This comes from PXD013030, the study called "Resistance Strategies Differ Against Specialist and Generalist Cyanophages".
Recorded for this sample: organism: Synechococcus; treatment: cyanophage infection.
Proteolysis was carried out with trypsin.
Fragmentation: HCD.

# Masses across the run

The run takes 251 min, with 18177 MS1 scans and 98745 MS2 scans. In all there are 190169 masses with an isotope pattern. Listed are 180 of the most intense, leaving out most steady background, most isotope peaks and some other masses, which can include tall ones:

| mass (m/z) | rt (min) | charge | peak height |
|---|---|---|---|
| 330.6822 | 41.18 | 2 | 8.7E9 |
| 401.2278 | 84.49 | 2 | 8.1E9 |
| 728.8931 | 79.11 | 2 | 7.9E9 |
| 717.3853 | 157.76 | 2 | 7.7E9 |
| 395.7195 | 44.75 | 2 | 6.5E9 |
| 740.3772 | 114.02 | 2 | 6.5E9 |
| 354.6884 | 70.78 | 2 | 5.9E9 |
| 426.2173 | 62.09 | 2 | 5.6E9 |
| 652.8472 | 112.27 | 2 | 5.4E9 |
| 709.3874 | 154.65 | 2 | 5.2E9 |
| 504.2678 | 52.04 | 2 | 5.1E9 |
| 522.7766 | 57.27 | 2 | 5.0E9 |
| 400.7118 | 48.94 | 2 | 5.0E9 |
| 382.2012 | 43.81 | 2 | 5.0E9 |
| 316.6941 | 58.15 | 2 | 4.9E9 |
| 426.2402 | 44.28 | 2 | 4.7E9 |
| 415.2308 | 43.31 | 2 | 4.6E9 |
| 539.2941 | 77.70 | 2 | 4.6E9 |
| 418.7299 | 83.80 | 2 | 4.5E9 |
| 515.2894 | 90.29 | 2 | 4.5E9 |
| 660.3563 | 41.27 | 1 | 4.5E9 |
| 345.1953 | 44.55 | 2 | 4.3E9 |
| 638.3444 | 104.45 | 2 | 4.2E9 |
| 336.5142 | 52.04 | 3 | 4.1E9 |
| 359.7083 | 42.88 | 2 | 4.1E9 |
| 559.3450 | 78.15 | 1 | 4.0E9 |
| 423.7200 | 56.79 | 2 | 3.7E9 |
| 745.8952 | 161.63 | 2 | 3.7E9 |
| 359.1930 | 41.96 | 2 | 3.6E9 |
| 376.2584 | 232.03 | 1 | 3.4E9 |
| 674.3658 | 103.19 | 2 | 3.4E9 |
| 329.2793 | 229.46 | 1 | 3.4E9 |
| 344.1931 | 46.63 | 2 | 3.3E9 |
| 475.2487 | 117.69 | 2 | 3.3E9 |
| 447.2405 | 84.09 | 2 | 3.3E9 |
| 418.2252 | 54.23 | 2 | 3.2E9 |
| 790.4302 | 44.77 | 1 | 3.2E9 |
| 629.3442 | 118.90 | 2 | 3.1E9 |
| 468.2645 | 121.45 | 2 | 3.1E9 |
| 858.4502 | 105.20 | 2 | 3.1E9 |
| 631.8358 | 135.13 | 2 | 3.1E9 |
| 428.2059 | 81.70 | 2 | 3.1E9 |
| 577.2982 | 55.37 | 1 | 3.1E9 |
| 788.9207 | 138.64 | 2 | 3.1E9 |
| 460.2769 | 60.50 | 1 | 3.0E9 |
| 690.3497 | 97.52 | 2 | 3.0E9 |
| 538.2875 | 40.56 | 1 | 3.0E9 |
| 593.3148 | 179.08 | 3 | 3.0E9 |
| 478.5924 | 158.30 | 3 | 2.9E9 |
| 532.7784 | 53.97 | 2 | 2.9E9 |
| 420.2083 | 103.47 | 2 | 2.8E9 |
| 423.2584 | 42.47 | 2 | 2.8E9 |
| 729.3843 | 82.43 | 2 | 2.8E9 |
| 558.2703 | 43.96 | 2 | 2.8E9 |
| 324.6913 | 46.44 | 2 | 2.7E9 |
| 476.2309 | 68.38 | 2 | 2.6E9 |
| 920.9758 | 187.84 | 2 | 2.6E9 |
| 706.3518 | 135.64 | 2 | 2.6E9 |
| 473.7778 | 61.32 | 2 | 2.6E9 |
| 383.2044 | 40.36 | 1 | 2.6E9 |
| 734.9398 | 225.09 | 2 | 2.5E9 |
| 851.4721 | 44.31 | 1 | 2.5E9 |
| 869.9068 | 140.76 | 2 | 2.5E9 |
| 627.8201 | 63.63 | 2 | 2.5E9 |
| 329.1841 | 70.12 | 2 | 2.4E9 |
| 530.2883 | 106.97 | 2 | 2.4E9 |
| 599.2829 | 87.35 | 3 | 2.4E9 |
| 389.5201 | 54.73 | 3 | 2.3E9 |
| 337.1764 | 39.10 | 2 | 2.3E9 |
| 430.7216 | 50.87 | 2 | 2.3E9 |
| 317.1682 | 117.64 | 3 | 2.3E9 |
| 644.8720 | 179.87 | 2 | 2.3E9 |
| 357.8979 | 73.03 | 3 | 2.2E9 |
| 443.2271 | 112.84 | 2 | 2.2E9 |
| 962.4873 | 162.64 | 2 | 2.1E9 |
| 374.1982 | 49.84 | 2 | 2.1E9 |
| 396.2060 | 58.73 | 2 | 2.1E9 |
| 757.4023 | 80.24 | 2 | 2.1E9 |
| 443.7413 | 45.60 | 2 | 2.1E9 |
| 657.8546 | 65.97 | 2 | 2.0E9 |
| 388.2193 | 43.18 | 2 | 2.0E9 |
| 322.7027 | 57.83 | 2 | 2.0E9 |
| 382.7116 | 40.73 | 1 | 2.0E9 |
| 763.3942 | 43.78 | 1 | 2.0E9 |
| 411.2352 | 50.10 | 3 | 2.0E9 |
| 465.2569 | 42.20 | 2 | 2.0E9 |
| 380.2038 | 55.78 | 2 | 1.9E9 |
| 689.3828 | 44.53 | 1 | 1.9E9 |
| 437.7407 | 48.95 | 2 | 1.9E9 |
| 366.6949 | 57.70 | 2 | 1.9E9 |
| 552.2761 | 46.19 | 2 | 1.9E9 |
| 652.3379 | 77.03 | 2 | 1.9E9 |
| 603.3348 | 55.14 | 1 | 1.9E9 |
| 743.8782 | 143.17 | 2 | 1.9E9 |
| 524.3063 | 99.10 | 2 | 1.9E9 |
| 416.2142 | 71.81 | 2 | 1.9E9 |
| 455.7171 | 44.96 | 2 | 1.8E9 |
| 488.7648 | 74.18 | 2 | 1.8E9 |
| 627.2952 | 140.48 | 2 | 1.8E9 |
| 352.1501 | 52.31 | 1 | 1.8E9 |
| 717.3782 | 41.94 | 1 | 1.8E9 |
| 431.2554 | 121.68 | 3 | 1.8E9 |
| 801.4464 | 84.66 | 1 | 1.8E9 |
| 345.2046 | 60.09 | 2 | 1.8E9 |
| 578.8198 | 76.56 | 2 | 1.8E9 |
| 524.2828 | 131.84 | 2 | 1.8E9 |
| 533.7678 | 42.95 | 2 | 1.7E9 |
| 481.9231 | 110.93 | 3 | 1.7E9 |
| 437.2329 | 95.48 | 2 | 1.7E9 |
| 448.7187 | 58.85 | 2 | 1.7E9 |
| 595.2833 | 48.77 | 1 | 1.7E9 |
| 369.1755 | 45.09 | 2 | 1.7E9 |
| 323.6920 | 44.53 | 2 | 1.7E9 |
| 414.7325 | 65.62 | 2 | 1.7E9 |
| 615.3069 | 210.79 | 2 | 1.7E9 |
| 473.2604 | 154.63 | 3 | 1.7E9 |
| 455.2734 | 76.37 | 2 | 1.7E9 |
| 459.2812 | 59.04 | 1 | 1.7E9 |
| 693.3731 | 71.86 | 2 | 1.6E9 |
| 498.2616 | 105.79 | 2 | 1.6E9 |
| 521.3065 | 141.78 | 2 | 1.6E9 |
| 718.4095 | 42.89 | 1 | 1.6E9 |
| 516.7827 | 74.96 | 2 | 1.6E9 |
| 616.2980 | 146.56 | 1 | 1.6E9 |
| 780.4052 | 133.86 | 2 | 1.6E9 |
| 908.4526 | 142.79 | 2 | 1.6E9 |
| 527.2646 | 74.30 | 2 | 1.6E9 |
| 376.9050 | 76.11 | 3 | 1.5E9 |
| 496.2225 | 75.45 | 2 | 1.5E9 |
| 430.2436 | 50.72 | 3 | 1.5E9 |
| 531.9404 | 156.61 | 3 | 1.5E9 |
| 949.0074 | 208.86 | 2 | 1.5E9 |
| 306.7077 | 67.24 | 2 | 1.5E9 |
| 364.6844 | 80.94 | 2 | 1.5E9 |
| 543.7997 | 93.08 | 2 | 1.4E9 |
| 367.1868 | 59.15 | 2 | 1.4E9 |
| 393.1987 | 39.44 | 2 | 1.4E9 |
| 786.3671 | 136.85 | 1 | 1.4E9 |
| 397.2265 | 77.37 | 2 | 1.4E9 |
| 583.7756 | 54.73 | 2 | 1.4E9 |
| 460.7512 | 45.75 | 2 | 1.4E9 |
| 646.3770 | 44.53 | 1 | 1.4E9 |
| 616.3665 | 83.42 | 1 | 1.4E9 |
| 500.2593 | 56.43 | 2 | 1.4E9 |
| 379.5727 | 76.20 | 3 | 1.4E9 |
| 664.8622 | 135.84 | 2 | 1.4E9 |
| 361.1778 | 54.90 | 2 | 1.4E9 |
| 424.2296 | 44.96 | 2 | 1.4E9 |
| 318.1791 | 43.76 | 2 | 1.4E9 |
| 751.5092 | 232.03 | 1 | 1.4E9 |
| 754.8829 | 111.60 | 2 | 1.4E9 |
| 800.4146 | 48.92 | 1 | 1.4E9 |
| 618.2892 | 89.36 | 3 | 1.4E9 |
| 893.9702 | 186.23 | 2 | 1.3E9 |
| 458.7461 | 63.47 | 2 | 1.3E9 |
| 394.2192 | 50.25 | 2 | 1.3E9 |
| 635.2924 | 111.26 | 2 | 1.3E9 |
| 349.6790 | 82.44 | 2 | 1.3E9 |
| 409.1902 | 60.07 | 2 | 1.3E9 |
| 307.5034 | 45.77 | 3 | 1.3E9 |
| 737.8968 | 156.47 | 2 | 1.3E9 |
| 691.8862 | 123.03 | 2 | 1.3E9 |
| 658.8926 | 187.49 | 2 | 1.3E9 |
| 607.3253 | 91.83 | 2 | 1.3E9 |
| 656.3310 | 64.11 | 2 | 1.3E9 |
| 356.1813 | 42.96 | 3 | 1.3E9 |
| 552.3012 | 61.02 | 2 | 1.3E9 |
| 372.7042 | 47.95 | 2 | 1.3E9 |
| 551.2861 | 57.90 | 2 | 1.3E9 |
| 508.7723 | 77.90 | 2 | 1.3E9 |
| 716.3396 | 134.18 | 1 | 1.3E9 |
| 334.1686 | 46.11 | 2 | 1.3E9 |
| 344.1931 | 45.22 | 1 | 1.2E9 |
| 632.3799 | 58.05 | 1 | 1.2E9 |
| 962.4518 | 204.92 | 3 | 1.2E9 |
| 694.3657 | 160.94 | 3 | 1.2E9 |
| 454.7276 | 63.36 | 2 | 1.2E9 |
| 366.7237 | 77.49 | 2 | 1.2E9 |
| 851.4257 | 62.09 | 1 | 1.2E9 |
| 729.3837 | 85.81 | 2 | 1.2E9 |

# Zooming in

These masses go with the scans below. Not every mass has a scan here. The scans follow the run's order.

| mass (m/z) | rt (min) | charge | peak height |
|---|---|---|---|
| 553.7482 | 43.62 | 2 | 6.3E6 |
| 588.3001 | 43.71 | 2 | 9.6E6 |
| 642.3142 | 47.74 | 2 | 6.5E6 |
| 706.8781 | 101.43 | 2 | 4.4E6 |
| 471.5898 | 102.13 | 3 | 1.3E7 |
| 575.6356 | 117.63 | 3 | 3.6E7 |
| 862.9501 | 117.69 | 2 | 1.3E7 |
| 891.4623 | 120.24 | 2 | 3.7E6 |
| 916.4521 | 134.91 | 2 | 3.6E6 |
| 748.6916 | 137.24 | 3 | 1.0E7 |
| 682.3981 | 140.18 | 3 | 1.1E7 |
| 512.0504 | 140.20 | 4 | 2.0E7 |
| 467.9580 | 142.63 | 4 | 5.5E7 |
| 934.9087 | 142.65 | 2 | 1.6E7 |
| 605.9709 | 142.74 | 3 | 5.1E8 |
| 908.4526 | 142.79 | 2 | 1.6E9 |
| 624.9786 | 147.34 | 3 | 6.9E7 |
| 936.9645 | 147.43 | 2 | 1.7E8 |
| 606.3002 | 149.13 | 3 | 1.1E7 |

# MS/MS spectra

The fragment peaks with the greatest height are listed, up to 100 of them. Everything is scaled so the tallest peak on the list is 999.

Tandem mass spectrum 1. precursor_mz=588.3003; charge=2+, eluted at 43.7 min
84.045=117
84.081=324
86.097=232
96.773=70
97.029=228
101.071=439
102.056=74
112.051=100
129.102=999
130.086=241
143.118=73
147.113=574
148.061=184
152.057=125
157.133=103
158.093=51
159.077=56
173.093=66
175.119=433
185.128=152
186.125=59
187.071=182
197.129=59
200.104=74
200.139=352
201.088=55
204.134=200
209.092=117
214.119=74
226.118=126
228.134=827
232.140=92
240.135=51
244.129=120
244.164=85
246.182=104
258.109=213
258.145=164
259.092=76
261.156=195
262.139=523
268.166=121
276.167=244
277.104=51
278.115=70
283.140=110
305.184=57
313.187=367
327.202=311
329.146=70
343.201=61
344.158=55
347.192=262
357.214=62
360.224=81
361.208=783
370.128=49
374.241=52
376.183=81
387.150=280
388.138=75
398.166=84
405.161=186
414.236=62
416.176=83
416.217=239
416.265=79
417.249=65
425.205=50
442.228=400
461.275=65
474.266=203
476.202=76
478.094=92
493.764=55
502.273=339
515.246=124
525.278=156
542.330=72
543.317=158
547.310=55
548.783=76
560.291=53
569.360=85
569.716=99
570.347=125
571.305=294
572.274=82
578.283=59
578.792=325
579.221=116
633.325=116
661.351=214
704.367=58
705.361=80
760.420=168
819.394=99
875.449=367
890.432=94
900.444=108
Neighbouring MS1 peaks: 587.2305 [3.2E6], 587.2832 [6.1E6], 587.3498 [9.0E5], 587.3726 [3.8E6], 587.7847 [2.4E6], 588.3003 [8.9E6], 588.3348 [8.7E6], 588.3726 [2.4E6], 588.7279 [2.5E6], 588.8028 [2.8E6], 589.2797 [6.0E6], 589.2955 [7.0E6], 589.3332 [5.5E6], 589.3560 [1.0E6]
Peak labels: {"y1 +K": 147.113, "y3 +AE": 347.192, "y5 +TV": 547.310, "y6 +N": 661.351, "y7 +V": 760.420, "y8 +D": 875.449, "y9(2+) +K": 502.273, "b4": 416.176, "b5 +V": 515.246, "b9": 900.444, "y1-18": 129.102, "y1-17": 130.086, "y2-18": 258.145, "y9-17(2+)": 493.764, "b3-18": 283.140, "b4-18": 398.166, "immonium E-18": 84.045, "immonium K-17": 84.081, "immonium E": 102.056}
Sequence: GDKDVNTVAEK
Conf.: 99%

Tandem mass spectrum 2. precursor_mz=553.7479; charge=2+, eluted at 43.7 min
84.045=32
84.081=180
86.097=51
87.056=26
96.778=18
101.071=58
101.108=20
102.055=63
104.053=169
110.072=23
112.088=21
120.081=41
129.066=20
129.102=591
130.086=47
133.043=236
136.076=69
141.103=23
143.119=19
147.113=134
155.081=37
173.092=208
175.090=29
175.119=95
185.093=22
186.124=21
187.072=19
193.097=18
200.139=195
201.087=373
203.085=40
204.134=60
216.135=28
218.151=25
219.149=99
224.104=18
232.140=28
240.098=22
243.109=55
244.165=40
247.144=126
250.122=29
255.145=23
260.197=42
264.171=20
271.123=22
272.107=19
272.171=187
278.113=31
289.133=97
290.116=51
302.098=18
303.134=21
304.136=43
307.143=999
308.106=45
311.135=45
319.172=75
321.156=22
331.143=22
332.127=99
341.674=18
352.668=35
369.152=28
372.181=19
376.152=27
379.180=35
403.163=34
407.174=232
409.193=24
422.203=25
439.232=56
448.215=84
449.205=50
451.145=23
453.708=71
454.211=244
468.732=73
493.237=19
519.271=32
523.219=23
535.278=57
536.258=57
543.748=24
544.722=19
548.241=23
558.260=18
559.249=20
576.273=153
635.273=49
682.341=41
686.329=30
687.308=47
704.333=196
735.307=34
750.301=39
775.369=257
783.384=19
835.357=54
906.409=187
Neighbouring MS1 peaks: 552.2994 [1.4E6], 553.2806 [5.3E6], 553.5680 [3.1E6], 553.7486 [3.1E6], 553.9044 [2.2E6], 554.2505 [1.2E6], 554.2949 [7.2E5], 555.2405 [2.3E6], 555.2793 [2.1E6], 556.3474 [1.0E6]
Peak labels: {"y1 +R": 175.119, "y3 +GS": 319.172, "y4 +E": 448.215, "y5 +Q": 576.273, "y6 +Q": 704.333, "y6(2+)": 352.668, "y7 +A": 775.369, "y8 +M": 906.409, "y8(2+)": 453.708, "b2 +AE": 201.087, "b3 +M": 332.127, "b4 +A": 403.163, "y5-18": 558.260, "y5-17": 559.249, "y6-17": 687.308, "y7-18(2+)": 379.180, "a2": 173.092, "a3": 304.136, "internal MAQ": 331.143, "immonium E-18": 84.045, "immonium Q": 101.071, "immonium E": 102.055, "immonium M": 104.053, "immonium R-17": 112.088}
Sequence: AEMAQQEGSR
Conf.: 99%

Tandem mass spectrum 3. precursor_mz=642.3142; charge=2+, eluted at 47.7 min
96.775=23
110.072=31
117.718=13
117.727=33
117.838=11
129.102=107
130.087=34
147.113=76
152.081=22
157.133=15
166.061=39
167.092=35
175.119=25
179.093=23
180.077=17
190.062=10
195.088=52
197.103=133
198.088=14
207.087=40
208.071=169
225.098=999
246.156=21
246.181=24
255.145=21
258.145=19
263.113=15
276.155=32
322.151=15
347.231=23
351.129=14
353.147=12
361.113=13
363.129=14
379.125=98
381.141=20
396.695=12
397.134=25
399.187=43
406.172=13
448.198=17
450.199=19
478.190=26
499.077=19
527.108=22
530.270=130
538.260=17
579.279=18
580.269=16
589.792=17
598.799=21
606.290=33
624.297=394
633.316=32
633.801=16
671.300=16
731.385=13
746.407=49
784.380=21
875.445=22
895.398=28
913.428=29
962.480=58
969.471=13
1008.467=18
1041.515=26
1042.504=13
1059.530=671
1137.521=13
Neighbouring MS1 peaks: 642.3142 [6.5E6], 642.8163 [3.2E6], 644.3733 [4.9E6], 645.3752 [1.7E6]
Peak labels: {"y1 +K": 147.113, "y2 +E": 276.155, "y7": 746.407, "y8 +E": 875.445, "y9 +S": 962.480, "y10 +P": 1059.530, "y10(2+)": 530.270, "y11(2+) +H": 598.799, "b2 +SH": 225.098, "b3 +P": 322.151, "b9": 895.398, "b9(2+)": 448.198, "b10 +L": 1008.467, "b11 +E": 1137.521, "y1-18": 129.102, "y1-17": 130.087, "y2-18": 258.145, "y10-18": 1041.515, "y10-17": 1042.504, "y11-18(2+)": 589.792, "b2-18": 207.087, "a2": 197.103, "prec-18(2+)": 633.316, "prec-17(2+)": 633.801, "immonium H": 110.072}
Sequence: SHPSEGTQALEK
Conf.: 99%

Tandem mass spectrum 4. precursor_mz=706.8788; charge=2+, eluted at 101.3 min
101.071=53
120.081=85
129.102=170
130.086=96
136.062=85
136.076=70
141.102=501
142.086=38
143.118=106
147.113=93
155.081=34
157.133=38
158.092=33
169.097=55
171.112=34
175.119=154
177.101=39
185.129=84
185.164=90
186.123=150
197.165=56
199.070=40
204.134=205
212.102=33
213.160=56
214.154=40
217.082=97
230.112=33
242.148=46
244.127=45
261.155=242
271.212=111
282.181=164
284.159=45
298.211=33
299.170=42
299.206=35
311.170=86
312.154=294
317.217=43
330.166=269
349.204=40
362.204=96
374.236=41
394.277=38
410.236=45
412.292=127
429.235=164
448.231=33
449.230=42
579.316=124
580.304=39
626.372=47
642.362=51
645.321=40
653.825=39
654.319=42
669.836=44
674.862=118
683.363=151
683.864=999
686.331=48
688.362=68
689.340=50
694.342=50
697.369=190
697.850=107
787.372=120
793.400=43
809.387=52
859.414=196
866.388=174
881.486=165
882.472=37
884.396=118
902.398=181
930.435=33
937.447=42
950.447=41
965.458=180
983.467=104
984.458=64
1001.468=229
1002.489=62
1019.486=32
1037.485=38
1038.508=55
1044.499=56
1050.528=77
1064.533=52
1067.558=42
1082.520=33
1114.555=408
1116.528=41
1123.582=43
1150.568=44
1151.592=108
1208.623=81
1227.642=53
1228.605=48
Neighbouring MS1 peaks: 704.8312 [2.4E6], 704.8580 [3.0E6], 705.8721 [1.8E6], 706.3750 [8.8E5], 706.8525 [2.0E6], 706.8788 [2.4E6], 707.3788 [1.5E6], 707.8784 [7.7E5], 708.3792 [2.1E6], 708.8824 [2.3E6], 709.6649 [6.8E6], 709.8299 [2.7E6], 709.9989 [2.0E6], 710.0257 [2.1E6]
Peak labels: {"y1 +R": 175.119, "y6": 686.331, "y7 +T": 787.372, "y8 +D": 902.398, "y9 +V": 1001.468, "y10 +I": 1114.555, "y11 +I": 1227.642, "b1 +[+57.0215]-K": 186.123, "b2 +I": 299.206, "b3 +I": 412.292, "y1-17": 158.092, "y4-18": 448.231, "y8-18": 884.396, "y9-18": 983.467, "b2-17": 282.181, "b3-18": 394.277, "b10-17": 1150.568, "a2": 271.212, "internal IVDT": 429.235, "immonium Y": 136.076}
Sequence: [+57.0215]-KIIVDTYGGYAR
Conf.: 65%
Next best: K[+57.0215]IIVDTYGGYAR - 25%

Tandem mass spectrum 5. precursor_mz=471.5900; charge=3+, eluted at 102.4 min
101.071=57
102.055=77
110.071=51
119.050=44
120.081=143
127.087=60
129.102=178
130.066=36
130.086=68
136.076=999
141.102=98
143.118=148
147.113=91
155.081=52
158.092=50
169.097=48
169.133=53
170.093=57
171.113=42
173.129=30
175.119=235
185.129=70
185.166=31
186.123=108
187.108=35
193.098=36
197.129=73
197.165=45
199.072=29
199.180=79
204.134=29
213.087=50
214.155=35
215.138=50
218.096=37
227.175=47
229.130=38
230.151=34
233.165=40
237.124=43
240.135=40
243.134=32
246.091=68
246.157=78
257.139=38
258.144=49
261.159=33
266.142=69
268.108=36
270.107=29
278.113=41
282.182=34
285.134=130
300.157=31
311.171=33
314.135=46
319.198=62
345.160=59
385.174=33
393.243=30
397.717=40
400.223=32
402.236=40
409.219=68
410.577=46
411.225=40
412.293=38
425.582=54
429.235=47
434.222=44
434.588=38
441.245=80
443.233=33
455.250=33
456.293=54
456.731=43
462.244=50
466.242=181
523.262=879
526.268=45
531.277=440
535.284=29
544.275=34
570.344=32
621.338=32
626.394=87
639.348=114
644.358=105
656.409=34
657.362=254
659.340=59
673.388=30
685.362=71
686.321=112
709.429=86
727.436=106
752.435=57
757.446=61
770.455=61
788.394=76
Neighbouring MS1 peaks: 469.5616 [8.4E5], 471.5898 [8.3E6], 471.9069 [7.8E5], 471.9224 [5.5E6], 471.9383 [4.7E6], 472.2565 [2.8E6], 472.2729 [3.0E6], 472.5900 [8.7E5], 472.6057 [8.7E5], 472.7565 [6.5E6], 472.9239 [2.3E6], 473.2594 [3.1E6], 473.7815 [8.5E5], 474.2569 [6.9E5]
Peak labels: {"y1 +R": 175.119, "y2 +A": 246.157, "y3 +Y": 409.219, "y4 +G": 466.242, "y5 +G": 523.262, "y6 +Y": 686.321, "b1 +[+57.0215]-K": 186.123, "b3 +II": 412.293, "b5 +VD": 626.394, "b6 +T": 727.436, "y1-17": 158.092, "y2-17": 229.130, "b2-17": 282.182, "b2-18(2+)": 141.102, "b6-18": 709.429, "internal YGG": 278.113, "internal IVDT": 429.235, "immonium Y": 136.076}
Sequence: [+57.0215]-KIIVDTYGGYAR
Conf.: 70%
Next best: K[+57.0215]IIVDTYGGYAR - 15%

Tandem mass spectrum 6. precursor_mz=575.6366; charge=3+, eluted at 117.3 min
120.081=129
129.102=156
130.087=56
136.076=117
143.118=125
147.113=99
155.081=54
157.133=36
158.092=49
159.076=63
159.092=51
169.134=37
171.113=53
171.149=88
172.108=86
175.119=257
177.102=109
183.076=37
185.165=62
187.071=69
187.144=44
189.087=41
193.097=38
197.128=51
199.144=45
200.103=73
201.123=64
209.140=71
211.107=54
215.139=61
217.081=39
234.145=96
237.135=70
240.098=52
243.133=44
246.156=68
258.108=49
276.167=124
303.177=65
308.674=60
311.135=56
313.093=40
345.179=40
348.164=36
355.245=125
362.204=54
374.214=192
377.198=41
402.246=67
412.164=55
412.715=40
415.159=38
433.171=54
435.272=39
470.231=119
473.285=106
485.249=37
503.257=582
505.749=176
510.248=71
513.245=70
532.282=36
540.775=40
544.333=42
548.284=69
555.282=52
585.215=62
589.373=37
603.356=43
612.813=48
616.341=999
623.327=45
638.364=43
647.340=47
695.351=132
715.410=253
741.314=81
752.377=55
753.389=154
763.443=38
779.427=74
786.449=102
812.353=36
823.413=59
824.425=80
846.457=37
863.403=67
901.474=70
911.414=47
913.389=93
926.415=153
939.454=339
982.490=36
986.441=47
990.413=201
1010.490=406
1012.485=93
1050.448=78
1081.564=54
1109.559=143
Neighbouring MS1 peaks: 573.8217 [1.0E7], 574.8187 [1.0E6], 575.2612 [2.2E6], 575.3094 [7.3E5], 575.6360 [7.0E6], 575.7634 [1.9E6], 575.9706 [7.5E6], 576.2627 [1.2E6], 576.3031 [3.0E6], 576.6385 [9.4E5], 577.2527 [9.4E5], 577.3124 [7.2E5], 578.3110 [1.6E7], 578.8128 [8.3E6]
Peak labels: {"y1 +R": 175.119, "y2 +A": 246.156, "y3 +Q": 374.214, "y4 +E": 503.257, "y5 +L": 616.341, "y5(2+)": 308.674, "y6 +V": 715.410, "y7 +A": 786.449, "y8 +D": 901.474, "b2 +VV": 199.144, "b3 +R": 355.245, "b6 +PGE": 638.364, "b7 +D": 753.389, "b7(2+)": 377.198, "b8 +A": 824.425, "b8(2+)": 412.715, "b9 +D": 939.454, "b9(2+)": 470.231, "b10 +A": 1010.490, "b10(2+)": 505.749, "b11 +V": 1109.559, "b11(2+)": 555.282, "y1-17": 158.092, "y4-18": 485.249, "b4-17": 435.272, "a2": 171.149, "a10": 982.490, "a11": 1081.564, "internal AV-28": 143.118, "internal PG": 155.081, "internal GE-28": 159.076, "internal AV": 171.113, "internal QA-28": 172.108, "internal GE": 187.071, "internal QA": 200.103, "internal LE-28": 215.139, "internal EQ-18": 240.098, "internal LE": 243.133, "internal EQ": 258.108, "internal PGEDAD": 585.215}
Sequence: VVRPGEDADAVLEQAR
Conf.: 99%

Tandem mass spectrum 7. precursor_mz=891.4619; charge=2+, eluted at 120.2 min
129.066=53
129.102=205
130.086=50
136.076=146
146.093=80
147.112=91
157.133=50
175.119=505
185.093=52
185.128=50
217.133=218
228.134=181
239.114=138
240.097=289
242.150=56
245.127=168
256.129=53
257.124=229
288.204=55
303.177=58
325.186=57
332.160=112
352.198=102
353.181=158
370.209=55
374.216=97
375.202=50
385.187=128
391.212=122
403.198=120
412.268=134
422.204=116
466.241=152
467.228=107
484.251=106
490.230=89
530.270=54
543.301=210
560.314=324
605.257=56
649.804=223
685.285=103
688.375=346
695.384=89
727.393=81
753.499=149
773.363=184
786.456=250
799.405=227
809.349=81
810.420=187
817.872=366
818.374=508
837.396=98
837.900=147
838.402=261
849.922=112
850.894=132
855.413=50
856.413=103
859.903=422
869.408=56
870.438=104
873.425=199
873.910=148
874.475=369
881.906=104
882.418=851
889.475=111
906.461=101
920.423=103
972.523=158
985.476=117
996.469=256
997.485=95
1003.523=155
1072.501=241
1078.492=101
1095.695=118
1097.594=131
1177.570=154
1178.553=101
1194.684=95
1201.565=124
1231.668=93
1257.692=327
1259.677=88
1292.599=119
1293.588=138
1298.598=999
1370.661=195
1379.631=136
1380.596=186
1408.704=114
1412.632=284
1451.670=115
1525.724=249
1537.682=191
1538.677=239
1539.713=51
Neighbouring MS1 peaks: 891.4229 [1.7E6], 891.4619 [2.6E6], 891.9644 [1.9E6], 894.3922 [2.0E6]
Peak labels: {"y1 +R": 175.119, "y3 +QA": 374.216, "y7": 786.456, "y9 +AD": 972.523, "y13": 1370.661, "b3 +[+57.0215]-VVR": 412.268, "b6 +PGE": 695.384, "b7 +D": 810.420, "b9 +AD": 996.469, "b13": 1408.704, "b9-17(2+)": 490.230, "a1": 129.102}
Sequence: [+57.0215]-VVRPGEDADAVLEQAR
Conf.: 30%

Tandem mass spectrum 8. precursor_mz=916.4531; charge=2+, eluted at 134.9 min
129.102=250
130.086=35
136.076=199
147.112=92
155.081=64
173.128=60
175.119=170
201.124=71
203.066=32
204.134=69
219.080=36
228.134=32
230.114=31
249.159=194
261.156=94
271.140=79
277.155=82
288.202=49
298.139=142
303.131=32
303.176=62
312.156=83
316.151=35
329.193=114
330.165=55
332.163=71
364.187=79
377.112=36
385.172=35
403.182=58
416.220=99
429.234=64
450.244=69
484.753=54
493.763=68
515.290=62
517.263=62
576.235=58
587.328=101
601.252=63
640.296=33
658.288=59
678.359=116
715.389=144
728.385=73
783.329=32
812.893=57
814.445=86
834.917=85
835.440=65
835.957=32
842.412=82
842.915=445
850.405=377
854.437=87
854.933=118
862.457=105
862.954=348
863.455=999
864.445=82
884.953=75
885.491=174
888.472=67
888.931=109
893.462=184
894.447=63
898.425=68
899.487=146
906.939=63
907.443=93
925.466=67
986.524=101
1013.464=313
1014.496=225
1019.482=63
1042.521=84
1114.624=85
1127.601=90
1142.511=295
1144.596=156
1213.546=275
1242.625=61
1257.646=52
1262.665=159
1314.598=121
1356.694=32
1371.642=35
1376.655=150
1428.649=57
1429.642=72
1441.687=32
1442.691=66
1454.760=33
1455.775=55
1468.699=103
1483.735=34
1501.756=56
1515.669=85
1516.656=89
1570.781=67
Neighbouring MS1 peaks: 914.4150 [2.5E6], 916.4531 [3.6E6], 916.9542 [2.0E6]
Peak labels: {"y1 +R": 175.119, "y2 +Q": 303.176, "y5 +GNI": 587.328, "y6 +Q": 715.389, "y7 +V": 814.445, "y8 +A": 885.491, "y10 +LE": 1127.601, "y11 +D": 1242.625, "y12 +N": 1356.694, "y15(2+) +P[+15.9949]SQ": 842.915, "prec-18(2+)": 907.443}
Sequence: FP[+15.9949]SQNDLEAVQGNIQR
Conf.: 30%

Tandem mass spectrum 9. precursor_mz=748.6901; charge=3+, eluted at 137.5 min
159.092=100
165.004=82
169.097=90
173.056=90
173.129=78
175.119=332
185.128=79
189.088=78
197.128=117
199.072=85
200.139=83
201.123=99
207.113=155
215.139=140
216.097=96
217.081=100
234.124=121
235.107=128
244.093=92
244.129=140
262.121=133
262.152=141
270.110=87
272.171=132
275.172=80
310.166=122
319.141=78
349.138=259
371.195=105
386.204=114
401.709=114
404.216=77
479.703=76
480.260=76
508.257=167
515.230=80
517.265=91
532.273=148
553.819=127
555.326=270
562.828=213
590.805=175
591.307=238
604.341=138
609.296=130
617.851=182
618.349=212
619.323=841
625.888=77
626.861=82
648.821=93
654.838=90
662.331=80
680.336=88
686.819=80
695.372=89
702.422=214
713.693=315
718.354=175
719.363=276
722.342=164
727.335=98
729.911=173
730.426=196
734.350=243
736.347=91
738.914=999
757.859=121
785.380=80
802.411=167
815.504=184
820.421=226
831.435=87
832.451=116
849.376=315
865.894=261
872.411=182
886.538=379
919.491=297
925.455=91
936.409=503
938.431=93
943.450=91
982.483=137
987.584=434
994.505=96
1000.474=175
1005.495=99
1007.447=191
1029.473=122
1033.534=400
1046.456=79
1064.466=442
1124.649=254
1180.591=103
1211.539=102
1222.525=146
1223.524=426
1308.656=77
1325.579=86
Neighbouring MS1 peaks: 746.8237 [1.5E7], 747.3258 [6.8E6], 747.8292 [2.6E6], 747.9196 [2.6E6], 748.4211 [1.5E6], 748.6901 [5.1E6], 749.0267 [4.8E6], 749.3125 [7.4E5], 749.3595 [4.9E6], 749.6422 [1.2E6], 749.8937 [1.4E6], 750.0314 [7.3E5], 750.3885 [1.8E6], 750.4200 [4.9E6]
Peak labels: {"y1 +R": 175.119, "y2 +S": 262.152, "y5 +PM[+15.9949]I": 619.323, "y5(2+)": 310.166, "y6 +D": 734.350, "y7 +D": 849.376, "y8 +S": 936.409, "y9 +A": 1007.447, "y10 +G": 1064.466, "y11 +F": 1211.539, "y12 +N": 1325.579, "b2 +KA": 200.139, "b5 +YLD": 591.307, "b6 +Q": 719.363, "b7 +T": 820.421, "b8 +V": 919.491, "b9 +N": 1033.534, "b9(2+)": 517.265, "b10 +F": 1180.591, "b10(2+)": 590.805, "b12 +GA": 1308.656, "b12(2+)": 654.838, "y5-64": 555.326, "y7-64": 785.380, "y8-64": 872.411, "y9-64": 943.450, "y10-64": 1000.474, "y10-18": 1046.456, "b7-18": 802.411, "b7-18(2+)": 401.709, "b9-18(2+)": 508.257, "internal GAS": 216.097, "internal NFG": 319.141}
Sequence: KAYLDQTVNFGASDDPM[+15.9949]ISR
Conf.: 99%

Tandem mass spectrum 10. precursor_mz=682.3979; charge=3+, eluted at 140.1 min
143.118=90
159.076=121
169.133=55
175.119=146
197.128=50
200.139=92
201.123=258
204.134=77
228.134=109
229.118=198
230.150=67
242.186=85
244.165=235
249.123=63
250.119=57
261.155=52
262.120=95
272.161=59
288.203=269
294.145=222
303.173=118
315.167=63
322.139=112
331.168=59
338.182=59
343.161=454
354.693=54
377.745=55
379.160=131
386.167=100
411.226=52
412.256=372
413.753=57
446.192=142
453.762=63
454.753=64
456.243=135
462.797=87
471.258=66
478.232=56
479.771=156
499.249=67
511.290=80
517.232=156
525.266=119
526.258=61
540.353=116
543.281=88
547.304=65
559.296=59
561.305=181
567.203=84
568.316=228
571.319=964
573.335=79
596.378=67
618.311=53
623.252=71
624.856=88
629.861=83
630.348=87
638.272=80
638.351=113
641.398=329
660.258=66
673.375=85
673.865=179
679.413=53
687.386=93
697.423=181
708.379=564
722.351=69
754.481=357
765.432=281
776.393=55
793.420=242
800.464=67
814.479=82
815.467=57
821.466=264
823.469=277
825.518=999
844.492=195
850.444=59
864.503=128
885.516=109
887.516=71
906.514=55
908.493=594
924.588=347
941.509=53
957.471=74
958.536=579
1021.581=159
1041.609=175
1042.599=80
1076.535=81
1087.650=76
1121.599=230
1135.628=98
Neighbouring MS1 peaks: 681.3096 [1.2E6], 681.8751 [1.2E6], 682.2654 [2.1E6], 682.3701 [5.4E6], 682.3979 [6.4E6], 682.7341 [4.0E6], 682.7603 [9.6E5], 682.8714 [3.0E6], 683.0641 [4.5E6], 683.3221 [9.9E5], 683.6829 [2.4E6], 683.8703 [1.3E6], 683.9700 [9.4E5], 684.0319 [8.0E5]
Peak labels: {"y2 +PK": 244.165, "y4 +PA": 412.256, "y5 +K": 540.353, "y6 +T": 641.398, "y7 +L": 754.481, "y7(2+)": 377.745, "y8 +A": 825.518, "y9 +V": 924.588, "y9(2+)": 462.797, "y10 +Y": 1087.650, "y15(2+)": 823.469, "y16(2+) +K": 887.516, "b2 +SA": 159.076, "b3 +I": 272.161, "b6 +KPV": 596.378, "b7 +T": 697.423, "b8 +F": 844.492, "b9 +N": 958.536, "b9(2+)": 479.771, "b10 +Y": 1121.599, "b10(2+)": 561.305, "b7-18": 679.413, "b9-17": 941.509, "b9-17(2+)": 471.258, "internal PVTFNY": 722.351}
Sequence: SAIKPVTFNYVALTKPAPK
Conf.: 99%

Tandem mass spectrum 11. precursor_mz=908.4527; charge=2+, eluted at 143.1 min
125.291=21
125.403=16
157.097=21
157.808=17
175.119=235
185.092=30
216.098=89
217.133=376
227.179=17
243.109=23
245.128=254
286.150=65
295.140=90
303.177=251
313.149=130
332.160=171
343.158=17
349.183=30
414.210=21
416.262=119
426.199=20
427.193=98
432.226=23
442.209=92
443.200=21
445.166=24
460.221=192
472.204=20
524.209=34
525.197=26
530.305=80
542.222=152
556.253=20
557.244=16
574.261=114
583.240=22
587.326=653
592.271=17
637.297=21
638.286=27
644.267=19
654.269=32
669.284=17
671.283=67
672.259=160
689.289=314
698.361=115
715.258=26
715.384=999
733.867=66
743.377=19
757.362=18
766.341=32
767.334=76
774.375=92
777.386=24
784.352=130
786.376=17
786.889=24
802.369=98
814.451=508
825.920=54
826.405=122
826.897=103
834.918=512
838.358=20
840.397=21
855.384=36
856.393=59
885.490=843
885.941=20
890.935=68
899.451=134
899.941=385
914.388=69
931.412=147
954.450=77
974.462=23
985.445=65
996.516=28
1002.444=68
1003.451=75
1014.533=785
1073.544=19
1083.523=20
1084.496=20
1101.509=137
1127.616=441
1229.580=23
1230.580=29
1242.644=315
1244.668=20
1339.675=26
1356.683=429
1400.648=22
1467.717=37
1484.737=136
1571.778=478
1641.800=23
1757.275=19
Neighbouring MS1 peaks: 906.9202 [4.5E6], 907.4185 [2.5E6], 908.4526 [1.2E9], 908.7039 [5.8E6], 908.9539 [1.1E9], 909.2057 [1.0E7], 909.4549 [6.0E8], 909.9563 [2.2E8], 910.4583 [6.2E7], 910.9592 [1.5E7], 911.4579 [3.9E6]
Peak labels: {"y1 +R": 175.119, "y2 +Q": 303.177, "y3 +I": 416.262, "y4 +N": 530.305, "y5 +G": 587.326, "y6 +Q": 715.384, "y7 +V": 814.451, "y8 +A": 885.490, "y9 +E": 1014.533, "y10 +L": 1127.616, "y11 +D": 1242.644, "y12 +N": 1356.683, "y13 +Q": 1484.737, "y14 +S": 1571.778, "y15(2+) +P": 834.918, "b2 +FP": 245.128, "b3 +S": 332.160, "b4 +Q": 460.221, "b5 +N": 574.261, "b6 +D": 689.289, "b7 +L": 802.369, "b8 +E": 931.412, "b9 +A": 1002.444, "b11 +VQ": 1229.580, "b13 +GN": 1400.648, "b15 +IQ": 1641.800, "y2-17": 286.150, "y6-17": 698.361, "y9-18": 996.516, "y13-17": 1467.717, "y13-18(2+)": 733.867, "y14-18(2+)": 777.386, "y15-18(2+)": 825.920, "y15-17(2+)": 826.405, "b4-18": 442.209, "b5-18": 556.253, "b6-18": 671.283, "b6-17": 672.259, "b8-17": 914.388, "b10-17": 1084.496, "a2": 217.133, "a4": 432.226, "a7": 774.375, "a9": 974.462, "prec-18(2+)": 899.451, "prec-17(2+)": 899.941, "internal PS-28": 157.097, "internal PS": 185.092, "internal SQ": 216.098, "internal QN": 243.109, "internal PSQ-18": 295.140, "internal PSQ": 313.149, "internal NDL": 343.158, "internal PSQN": 427.193, "internal SQND": 445.166, "internal NDLE": 472.204, "internal PSQND": 542.222, "b9 iso1": 1003.451, "b11 iso1": 1230.580}
Sequence: FPSQNDLEAVQGNIQR
Conf.: 99%

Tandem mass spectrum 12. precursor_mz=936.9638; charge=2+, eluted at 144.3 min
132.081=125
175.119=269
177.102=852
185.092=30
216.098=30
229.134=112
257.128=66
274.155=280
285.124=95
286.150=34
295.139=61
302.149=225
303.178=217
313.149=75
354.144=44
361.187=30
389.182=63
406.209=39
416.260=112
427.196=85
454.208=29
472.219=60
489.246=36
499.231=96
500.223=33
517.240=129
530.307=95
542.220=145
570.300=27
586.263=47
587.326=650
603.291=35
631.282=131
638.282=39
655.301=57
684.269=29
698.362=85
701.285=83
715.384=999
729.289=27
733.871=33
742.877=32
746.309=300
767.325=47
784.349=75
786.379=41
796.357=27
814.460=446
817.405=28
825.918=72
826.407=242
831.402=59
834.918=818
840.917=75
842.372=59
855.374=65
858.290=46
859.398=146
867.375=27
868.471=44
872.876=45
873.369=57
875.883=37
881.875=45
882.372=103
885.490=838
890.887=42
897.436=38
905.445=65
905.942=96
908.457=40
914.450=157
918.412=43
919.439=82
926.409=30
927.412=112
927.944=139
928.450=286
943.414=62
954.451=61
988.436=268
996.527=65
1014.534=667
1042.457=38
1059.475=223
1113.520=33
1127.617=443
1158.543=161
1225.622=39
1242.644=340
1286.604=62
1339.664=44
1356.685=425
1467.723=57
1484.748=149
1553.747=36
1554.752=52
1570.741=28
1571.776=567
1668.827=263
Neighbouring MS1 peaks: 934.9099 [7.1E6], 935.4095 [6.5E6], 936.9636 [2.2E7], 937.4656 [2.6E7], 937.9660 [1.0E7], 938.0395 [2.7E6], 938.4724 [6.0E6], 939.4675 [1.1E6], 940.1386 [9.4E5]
Peak labels: {"y1 +R": 175.119, "y2 +Q": 303.178, "y3 +I": 416.260, "y4 +N": 530.307, "y5 +G": 587.326, "y6 +Q": 715.384, "y7 +V": 814.460, "y8 +A": 885.490, "y9 +E": 1014.534, "y10 +L": 1127.617, "y11 +D": 1242.644, "y12 +N": 1356.685, "y13 +Q": 1484.748, "y13(2+)": 742.877, "y14 +S": 1571.776, "y15 +P": 1668.827, "y15(2+)": 834.918, "b2 +[+57.0215]-FP": 302.149, "b3 +S": 389.182, "b4 +Q": 517.240, "b5 +N": 631.282, "b6 +D": 746.309, "b7 +L": 859.398, "b8 +E": 988.436, "b9 +A": 1059.475, "b10 +V": 1158.543, "b11 +Q": 1286.604, "b14 +GNI": 1570.741, "y2-17": 286.150, "y5-17": 570.300, "y6-17": 698.362, "y8-17": 868.471, "y9-18": 996.527, "y11-17": 1225.622, "y12-17": 1339.664, "y13-17": 1467.723, "y13-18(2+)": 733.871, "y14-17": 1554.752, "y15-18(2+)": 825.918, "y15-17(2+)": 826.407, "b4-18": 499.231, "b6-17": 729.289, "b7-17": 842.372, "b9-17": 1042.457, "a1": 177.102, "a2": 274.155, "a3": 361.187, "a4": 489.246, "a5": 603.291, "a7": 831.402, "prec-17(2+)": 928.450, "internal PS": 185.092, "internal SQ": 216.098, "internal PSQ-18": 295.139, "internal PSQ": 313.149, "internal PSQN": 427.196, "internal PSQND": 542.220, "internal PSQNDL": 655.301}
Sequence: [+57.0215]-FPSQNDLEAVQGNIQR
Conf.: 45%

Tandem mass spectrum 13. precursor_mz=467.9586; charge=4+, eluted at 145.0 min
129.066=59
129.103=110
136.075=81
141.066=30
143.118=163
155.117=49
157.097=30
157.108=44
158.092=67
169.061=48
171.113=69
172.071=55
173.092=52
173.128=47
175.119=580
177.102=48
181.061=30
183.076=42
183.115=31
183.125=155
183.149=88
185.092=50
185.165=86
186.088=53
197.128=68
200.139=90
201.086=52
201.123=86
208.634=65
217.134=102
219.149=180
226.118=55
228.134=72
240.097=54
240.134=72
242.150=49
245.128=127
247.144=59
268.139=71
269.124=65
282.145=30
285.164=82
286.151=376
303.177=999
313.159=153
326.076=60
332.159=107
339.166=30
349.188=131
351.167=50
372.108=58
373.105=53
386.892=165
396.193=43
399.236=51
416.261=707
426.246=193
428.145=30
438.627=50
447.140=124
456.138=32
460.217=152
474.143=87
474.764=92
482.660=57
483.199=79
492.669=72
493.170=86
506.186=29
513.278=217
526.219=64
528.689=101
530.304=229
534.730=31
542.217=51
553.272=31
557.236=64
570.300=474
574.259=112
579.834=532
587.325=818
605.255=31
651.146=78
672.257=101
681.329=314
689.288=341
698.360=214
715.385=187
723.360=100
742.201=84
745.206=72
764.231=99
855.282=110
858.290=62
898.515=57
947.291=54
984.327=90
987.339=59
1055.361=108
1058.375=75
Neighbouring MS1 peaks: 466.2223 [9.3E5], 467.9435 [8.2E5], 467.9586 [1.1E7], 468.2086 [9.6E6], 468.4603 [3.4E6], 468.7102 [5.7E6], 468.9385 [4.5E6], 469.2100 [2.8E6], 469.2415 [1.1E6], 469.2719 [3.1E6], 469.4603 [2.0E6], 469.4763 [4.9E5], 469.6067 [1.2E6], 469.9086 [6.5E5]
Compared with scan 11, the neutral mass is about 52.91 Da heavier. Recurring here: that scan's b4, b5, y1, y2, y3, y4, y5 and y6. Shifted by that mass: that scan's b6 to 742.201, b7 to 855.282, b8 to 984.327, b9 to 1055.361.
Peak labels: {"y1 +R": 175.119, "y2 +Q": 303.177, "y3 +I": 416.261, "y3(2+)": 208.634, "y4 +N": 530.304, "y5 +G": 587.325, "y6 +Q": 715.385, "b2 +FP": 245.128, "b3 +S": 332.159, "b4 +Q": 460.217, "b5 +N": 574.259, "b6 +D[+52.9115]": 742.201, "b7 +L": 855.282, "b8 +E": 984.327, "b9 +A": 1055.361, "y1-18": 157.108, "y1-17": 158.092, "y2-17": 286.151, "y3-17": 399.236, "y4-17": 513.278, "y5-17": 570.300, "y6-17": 698.360, "b5-17": 557.236, "a2": 217.134, "internal AV-28": 143.118, "internal PS-28": 157.097, "internal AV": 171.113, "internal GN": 172.071, "internal EA-28": 173.092, "internal EA-18": 183.076, "internal PS": 185.092, "internal QG": 186.088, "internal VQ-28": 200.139, "internal EA": 201.086, "internal VQ": 228.134, "internal IQ": 242.150}
Sequence: FPSQNDLEAVQGNIQR and an iron(III) ion in place of three protons (+52.911 Da), position not fixed by the fragments
Conf.: 90%

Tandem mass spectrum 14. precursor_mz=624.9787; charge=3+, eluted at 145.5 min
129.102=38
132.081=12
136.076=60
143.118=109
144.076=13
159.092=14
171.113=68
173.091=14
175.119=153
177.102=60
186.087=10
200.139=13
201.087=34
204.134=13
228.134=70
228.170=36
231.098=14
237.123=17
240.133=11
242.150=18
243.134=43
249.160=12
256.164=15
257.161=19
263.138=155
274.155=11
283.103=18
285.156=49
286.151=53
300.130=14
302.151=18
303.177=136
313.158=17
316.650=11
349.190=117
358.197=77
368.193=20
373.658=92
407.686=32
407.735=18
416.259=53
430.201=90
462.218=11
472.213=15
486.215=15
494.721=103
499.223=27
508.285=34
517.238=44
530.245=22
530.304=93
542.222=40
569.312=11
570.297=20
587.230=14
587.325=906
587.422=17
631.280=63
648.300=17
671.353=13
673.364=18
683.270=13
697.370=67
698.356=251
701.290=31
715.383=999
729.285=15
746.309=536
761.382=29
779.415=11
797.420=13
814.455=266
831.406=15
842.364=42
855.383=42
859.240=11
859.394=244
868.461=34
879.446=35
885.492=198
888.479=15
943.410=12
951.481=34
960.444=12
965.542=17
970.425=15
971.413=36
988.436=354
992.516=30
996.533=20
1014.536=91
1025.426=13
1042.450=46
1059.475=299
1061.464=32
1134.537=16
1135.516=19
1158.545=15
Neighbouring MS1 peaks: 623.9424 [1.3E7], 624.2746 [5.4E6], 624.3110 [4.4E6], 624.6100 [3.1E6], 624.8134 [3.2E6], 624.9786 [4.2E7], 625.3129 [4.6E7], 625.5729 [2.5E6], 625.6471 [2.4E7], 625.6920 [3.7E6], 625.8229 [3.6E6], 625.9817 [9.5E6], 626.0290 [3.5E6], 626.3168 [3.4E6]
Compared with scan 11, this peptide measures about 57.02 Da heavier. Recurring here: scan 11's y2, y3, y4, y5, y6, y7, y8 and y9. Moved by the same mass: scan 11's b2 to 302.151, b4 to 517.238, b5 to 631.280, b6 to 746.309, b7 to 859.394.
Peak labels: {"y1 +R": 175.119, "y2 +Q": 303.177, "y3 +I": 416.259, "y4 +N": 530.304, "y5 +G": 587.325, "y6 +Q": 715.383, "y6(2+)": 358.197, "y7 +V": 814.455, "y7(2+)": 407.735, "y8 +A": 885.492, "y9 +E": 1014.536, "b2 +[+57.0215]-FP": 302.151, "b4 +SQ": 517.238, "b5 +N": 631.280, "b6 +D": 746.309, "b7 +L": 859.394, "b8 +E": 988.436, "b9 +A": 1059.475, "b10 +V": 1158.545, "y2-17": 286.151, "y5-17": 570.297, "y6-17": 698.356, "y7-17": 797.420, "y8-17": 868.461, "y9-18": 996.533, "b4-18": 499.223, "b6-17": 729.285, "b7-17": 842.364, "b8-18": 970.425, "b8-17": 971.413, "b9-17": 1042.450, "a1": 177.102, "a2": 274.155, "a8": 960.444, "internal AV-28": 143.118, "internal AV": 171.113, "internal EA-28": 173.091, "internal QG": 186.087, "internal VQ-28": 200.139, "internal EA": 201.087, "internal VQ": 228.134, "internal IQ": 242.150, "internal LE": 243.134, "internal VQG": 285.156, "internal QGN": 300.130, "internal PSQND": 542.222}
Sequence: [+57.0215]-FPSQNDLEAVQGNIQR
Conf.: 55%

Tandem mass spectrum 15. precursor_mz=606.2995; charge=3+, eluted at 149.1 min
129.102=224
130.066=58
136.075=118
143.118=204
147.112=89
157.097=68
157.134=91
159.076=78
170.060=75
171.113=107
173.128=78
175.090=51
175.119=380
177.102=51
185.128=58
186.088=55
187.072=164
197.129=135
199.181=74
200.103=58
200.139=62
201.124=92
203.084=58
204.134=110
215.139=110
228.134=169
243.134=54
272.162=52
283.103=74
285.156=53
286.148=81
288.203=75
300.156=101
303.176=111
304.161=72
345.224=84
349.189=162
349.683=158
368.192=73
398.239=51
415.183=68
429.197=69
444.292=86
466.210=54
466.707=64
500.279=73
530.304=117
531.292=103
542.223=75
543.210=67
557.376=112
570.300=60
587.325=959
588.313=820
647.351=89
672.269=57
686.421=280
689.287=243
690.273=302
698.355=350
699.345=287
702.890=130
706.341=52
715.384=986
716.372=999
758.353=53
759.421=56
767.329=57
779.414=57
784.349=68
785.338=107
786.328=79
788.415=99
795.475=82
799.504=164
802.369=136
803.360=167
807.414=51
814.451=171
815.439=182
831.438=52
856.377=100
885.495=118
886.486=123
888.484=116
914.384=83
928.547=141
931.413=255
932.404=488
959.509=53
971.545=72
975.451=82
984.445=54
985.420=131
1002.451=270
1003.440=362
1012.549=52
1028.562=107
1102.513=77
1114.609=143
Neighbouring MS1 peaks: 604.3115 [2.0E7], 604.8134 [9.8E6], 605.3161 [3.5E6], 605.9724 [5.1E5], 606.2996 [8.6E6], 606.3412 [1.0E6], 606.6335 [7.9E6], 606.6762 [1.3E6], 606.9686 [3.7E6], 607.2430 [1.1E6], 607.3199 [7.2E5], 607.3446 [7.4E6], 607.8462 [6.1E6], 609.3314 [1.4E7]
Peak labels: {"y1 +R": 175.119, "y2 +Q": 303.176, "y4 +NI": 530.304, "y5 +G": 587.325, "y6 +Q[+0.9840]": 716.372, "y7 +V": 815.439, "b6": 689.287, "b7 +L": 802.369, "b8 +E": 931.413, "b9 +A": 1002.451, "y2-17": 286.148, "y5-17": 570.300, "y6-17": 699.345, "b7-17": 785.338, "b8-17": 914.384, "b9-18": 984.445, "b9-17": 985.420, "a3": 304.161, "internal GNI": 285.156, "internal EAV": 300.156, "internal DLEA": 429.197, "internal PSQND": 542.223}
Sequence: FPSQNDLEAVQ[+0.9840]GNIQR
Conf.: 40%
Next best: FPSQNDLEAVQGN[+0.9840]IQR - 35%; FPSQN[+0.9840]DLEAVQGNIQR - 10%; FPSQNDLEAVQGNIQ[+0.9840]R - 5%

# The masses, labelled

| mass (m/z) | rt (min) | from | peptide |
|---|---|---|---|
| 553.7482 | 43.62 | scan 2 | AEMAQQEGSR |
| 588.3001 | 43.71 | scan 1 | GDKDVNTVAEK |
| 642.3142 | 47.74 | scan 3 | SHPSEGTQALEK |
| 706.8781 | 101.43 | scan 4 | [+57.0215]-KIIVDTYGGYAR (site uncertain) |
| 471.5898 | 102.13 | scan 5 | [+57.0215]-KIIVDTYGGYAR (site uncertain) |
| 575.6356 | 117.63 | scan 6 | VVRPGEDADAVLEQAR |
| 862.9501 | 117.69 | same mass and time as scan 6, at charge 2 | VVRPGEDADAVLEQAR |
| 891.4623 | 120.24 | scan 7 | [+57.0215]-VVRPGEDADAVLEQAR (only a guess) |
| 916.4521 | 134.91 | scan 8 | FP[+15.9949]SQNDLEAVQGNIQR (only a guess) |
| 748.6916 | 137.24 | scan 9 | KAYLDQTVNFGASDDPM[+15.9949]ISR |
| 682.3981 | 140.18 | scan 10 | SAIKPVTFNYVALTKPAPK |
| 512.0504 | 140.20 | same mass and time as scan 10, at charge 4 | SAIKPVTFNYVALTKPAPK |
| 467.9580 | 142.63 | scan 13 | FPSQNDLEAVQGNIQR and an iron(III) ion in place of three protons (+52.911 Da), position not fixed by the fragments |
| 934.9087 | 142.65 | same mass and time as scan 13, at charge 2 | FPSQNDLEAVQGNIQR with an iron(III) ion in place of three protons (+52.911 Da) (unlocalised) |
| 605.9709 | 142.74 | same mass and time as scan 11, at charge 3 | FPSQNDLEAVQGNIQR |
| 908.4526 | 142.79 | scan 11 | FPSQNDLEAVQGNIQR |
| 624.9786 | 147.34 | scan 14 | [+57.0215]-FPSQNDLEAVQGNIQR (uncertain) |
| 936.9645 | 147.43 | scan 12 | [+57.0215]-FPSQNDLEAVQGNIQR (only a guess) |
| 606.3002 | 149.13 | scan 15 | FPSQNDLEAVQ[+0.9840]GNIQR (site uncertain) |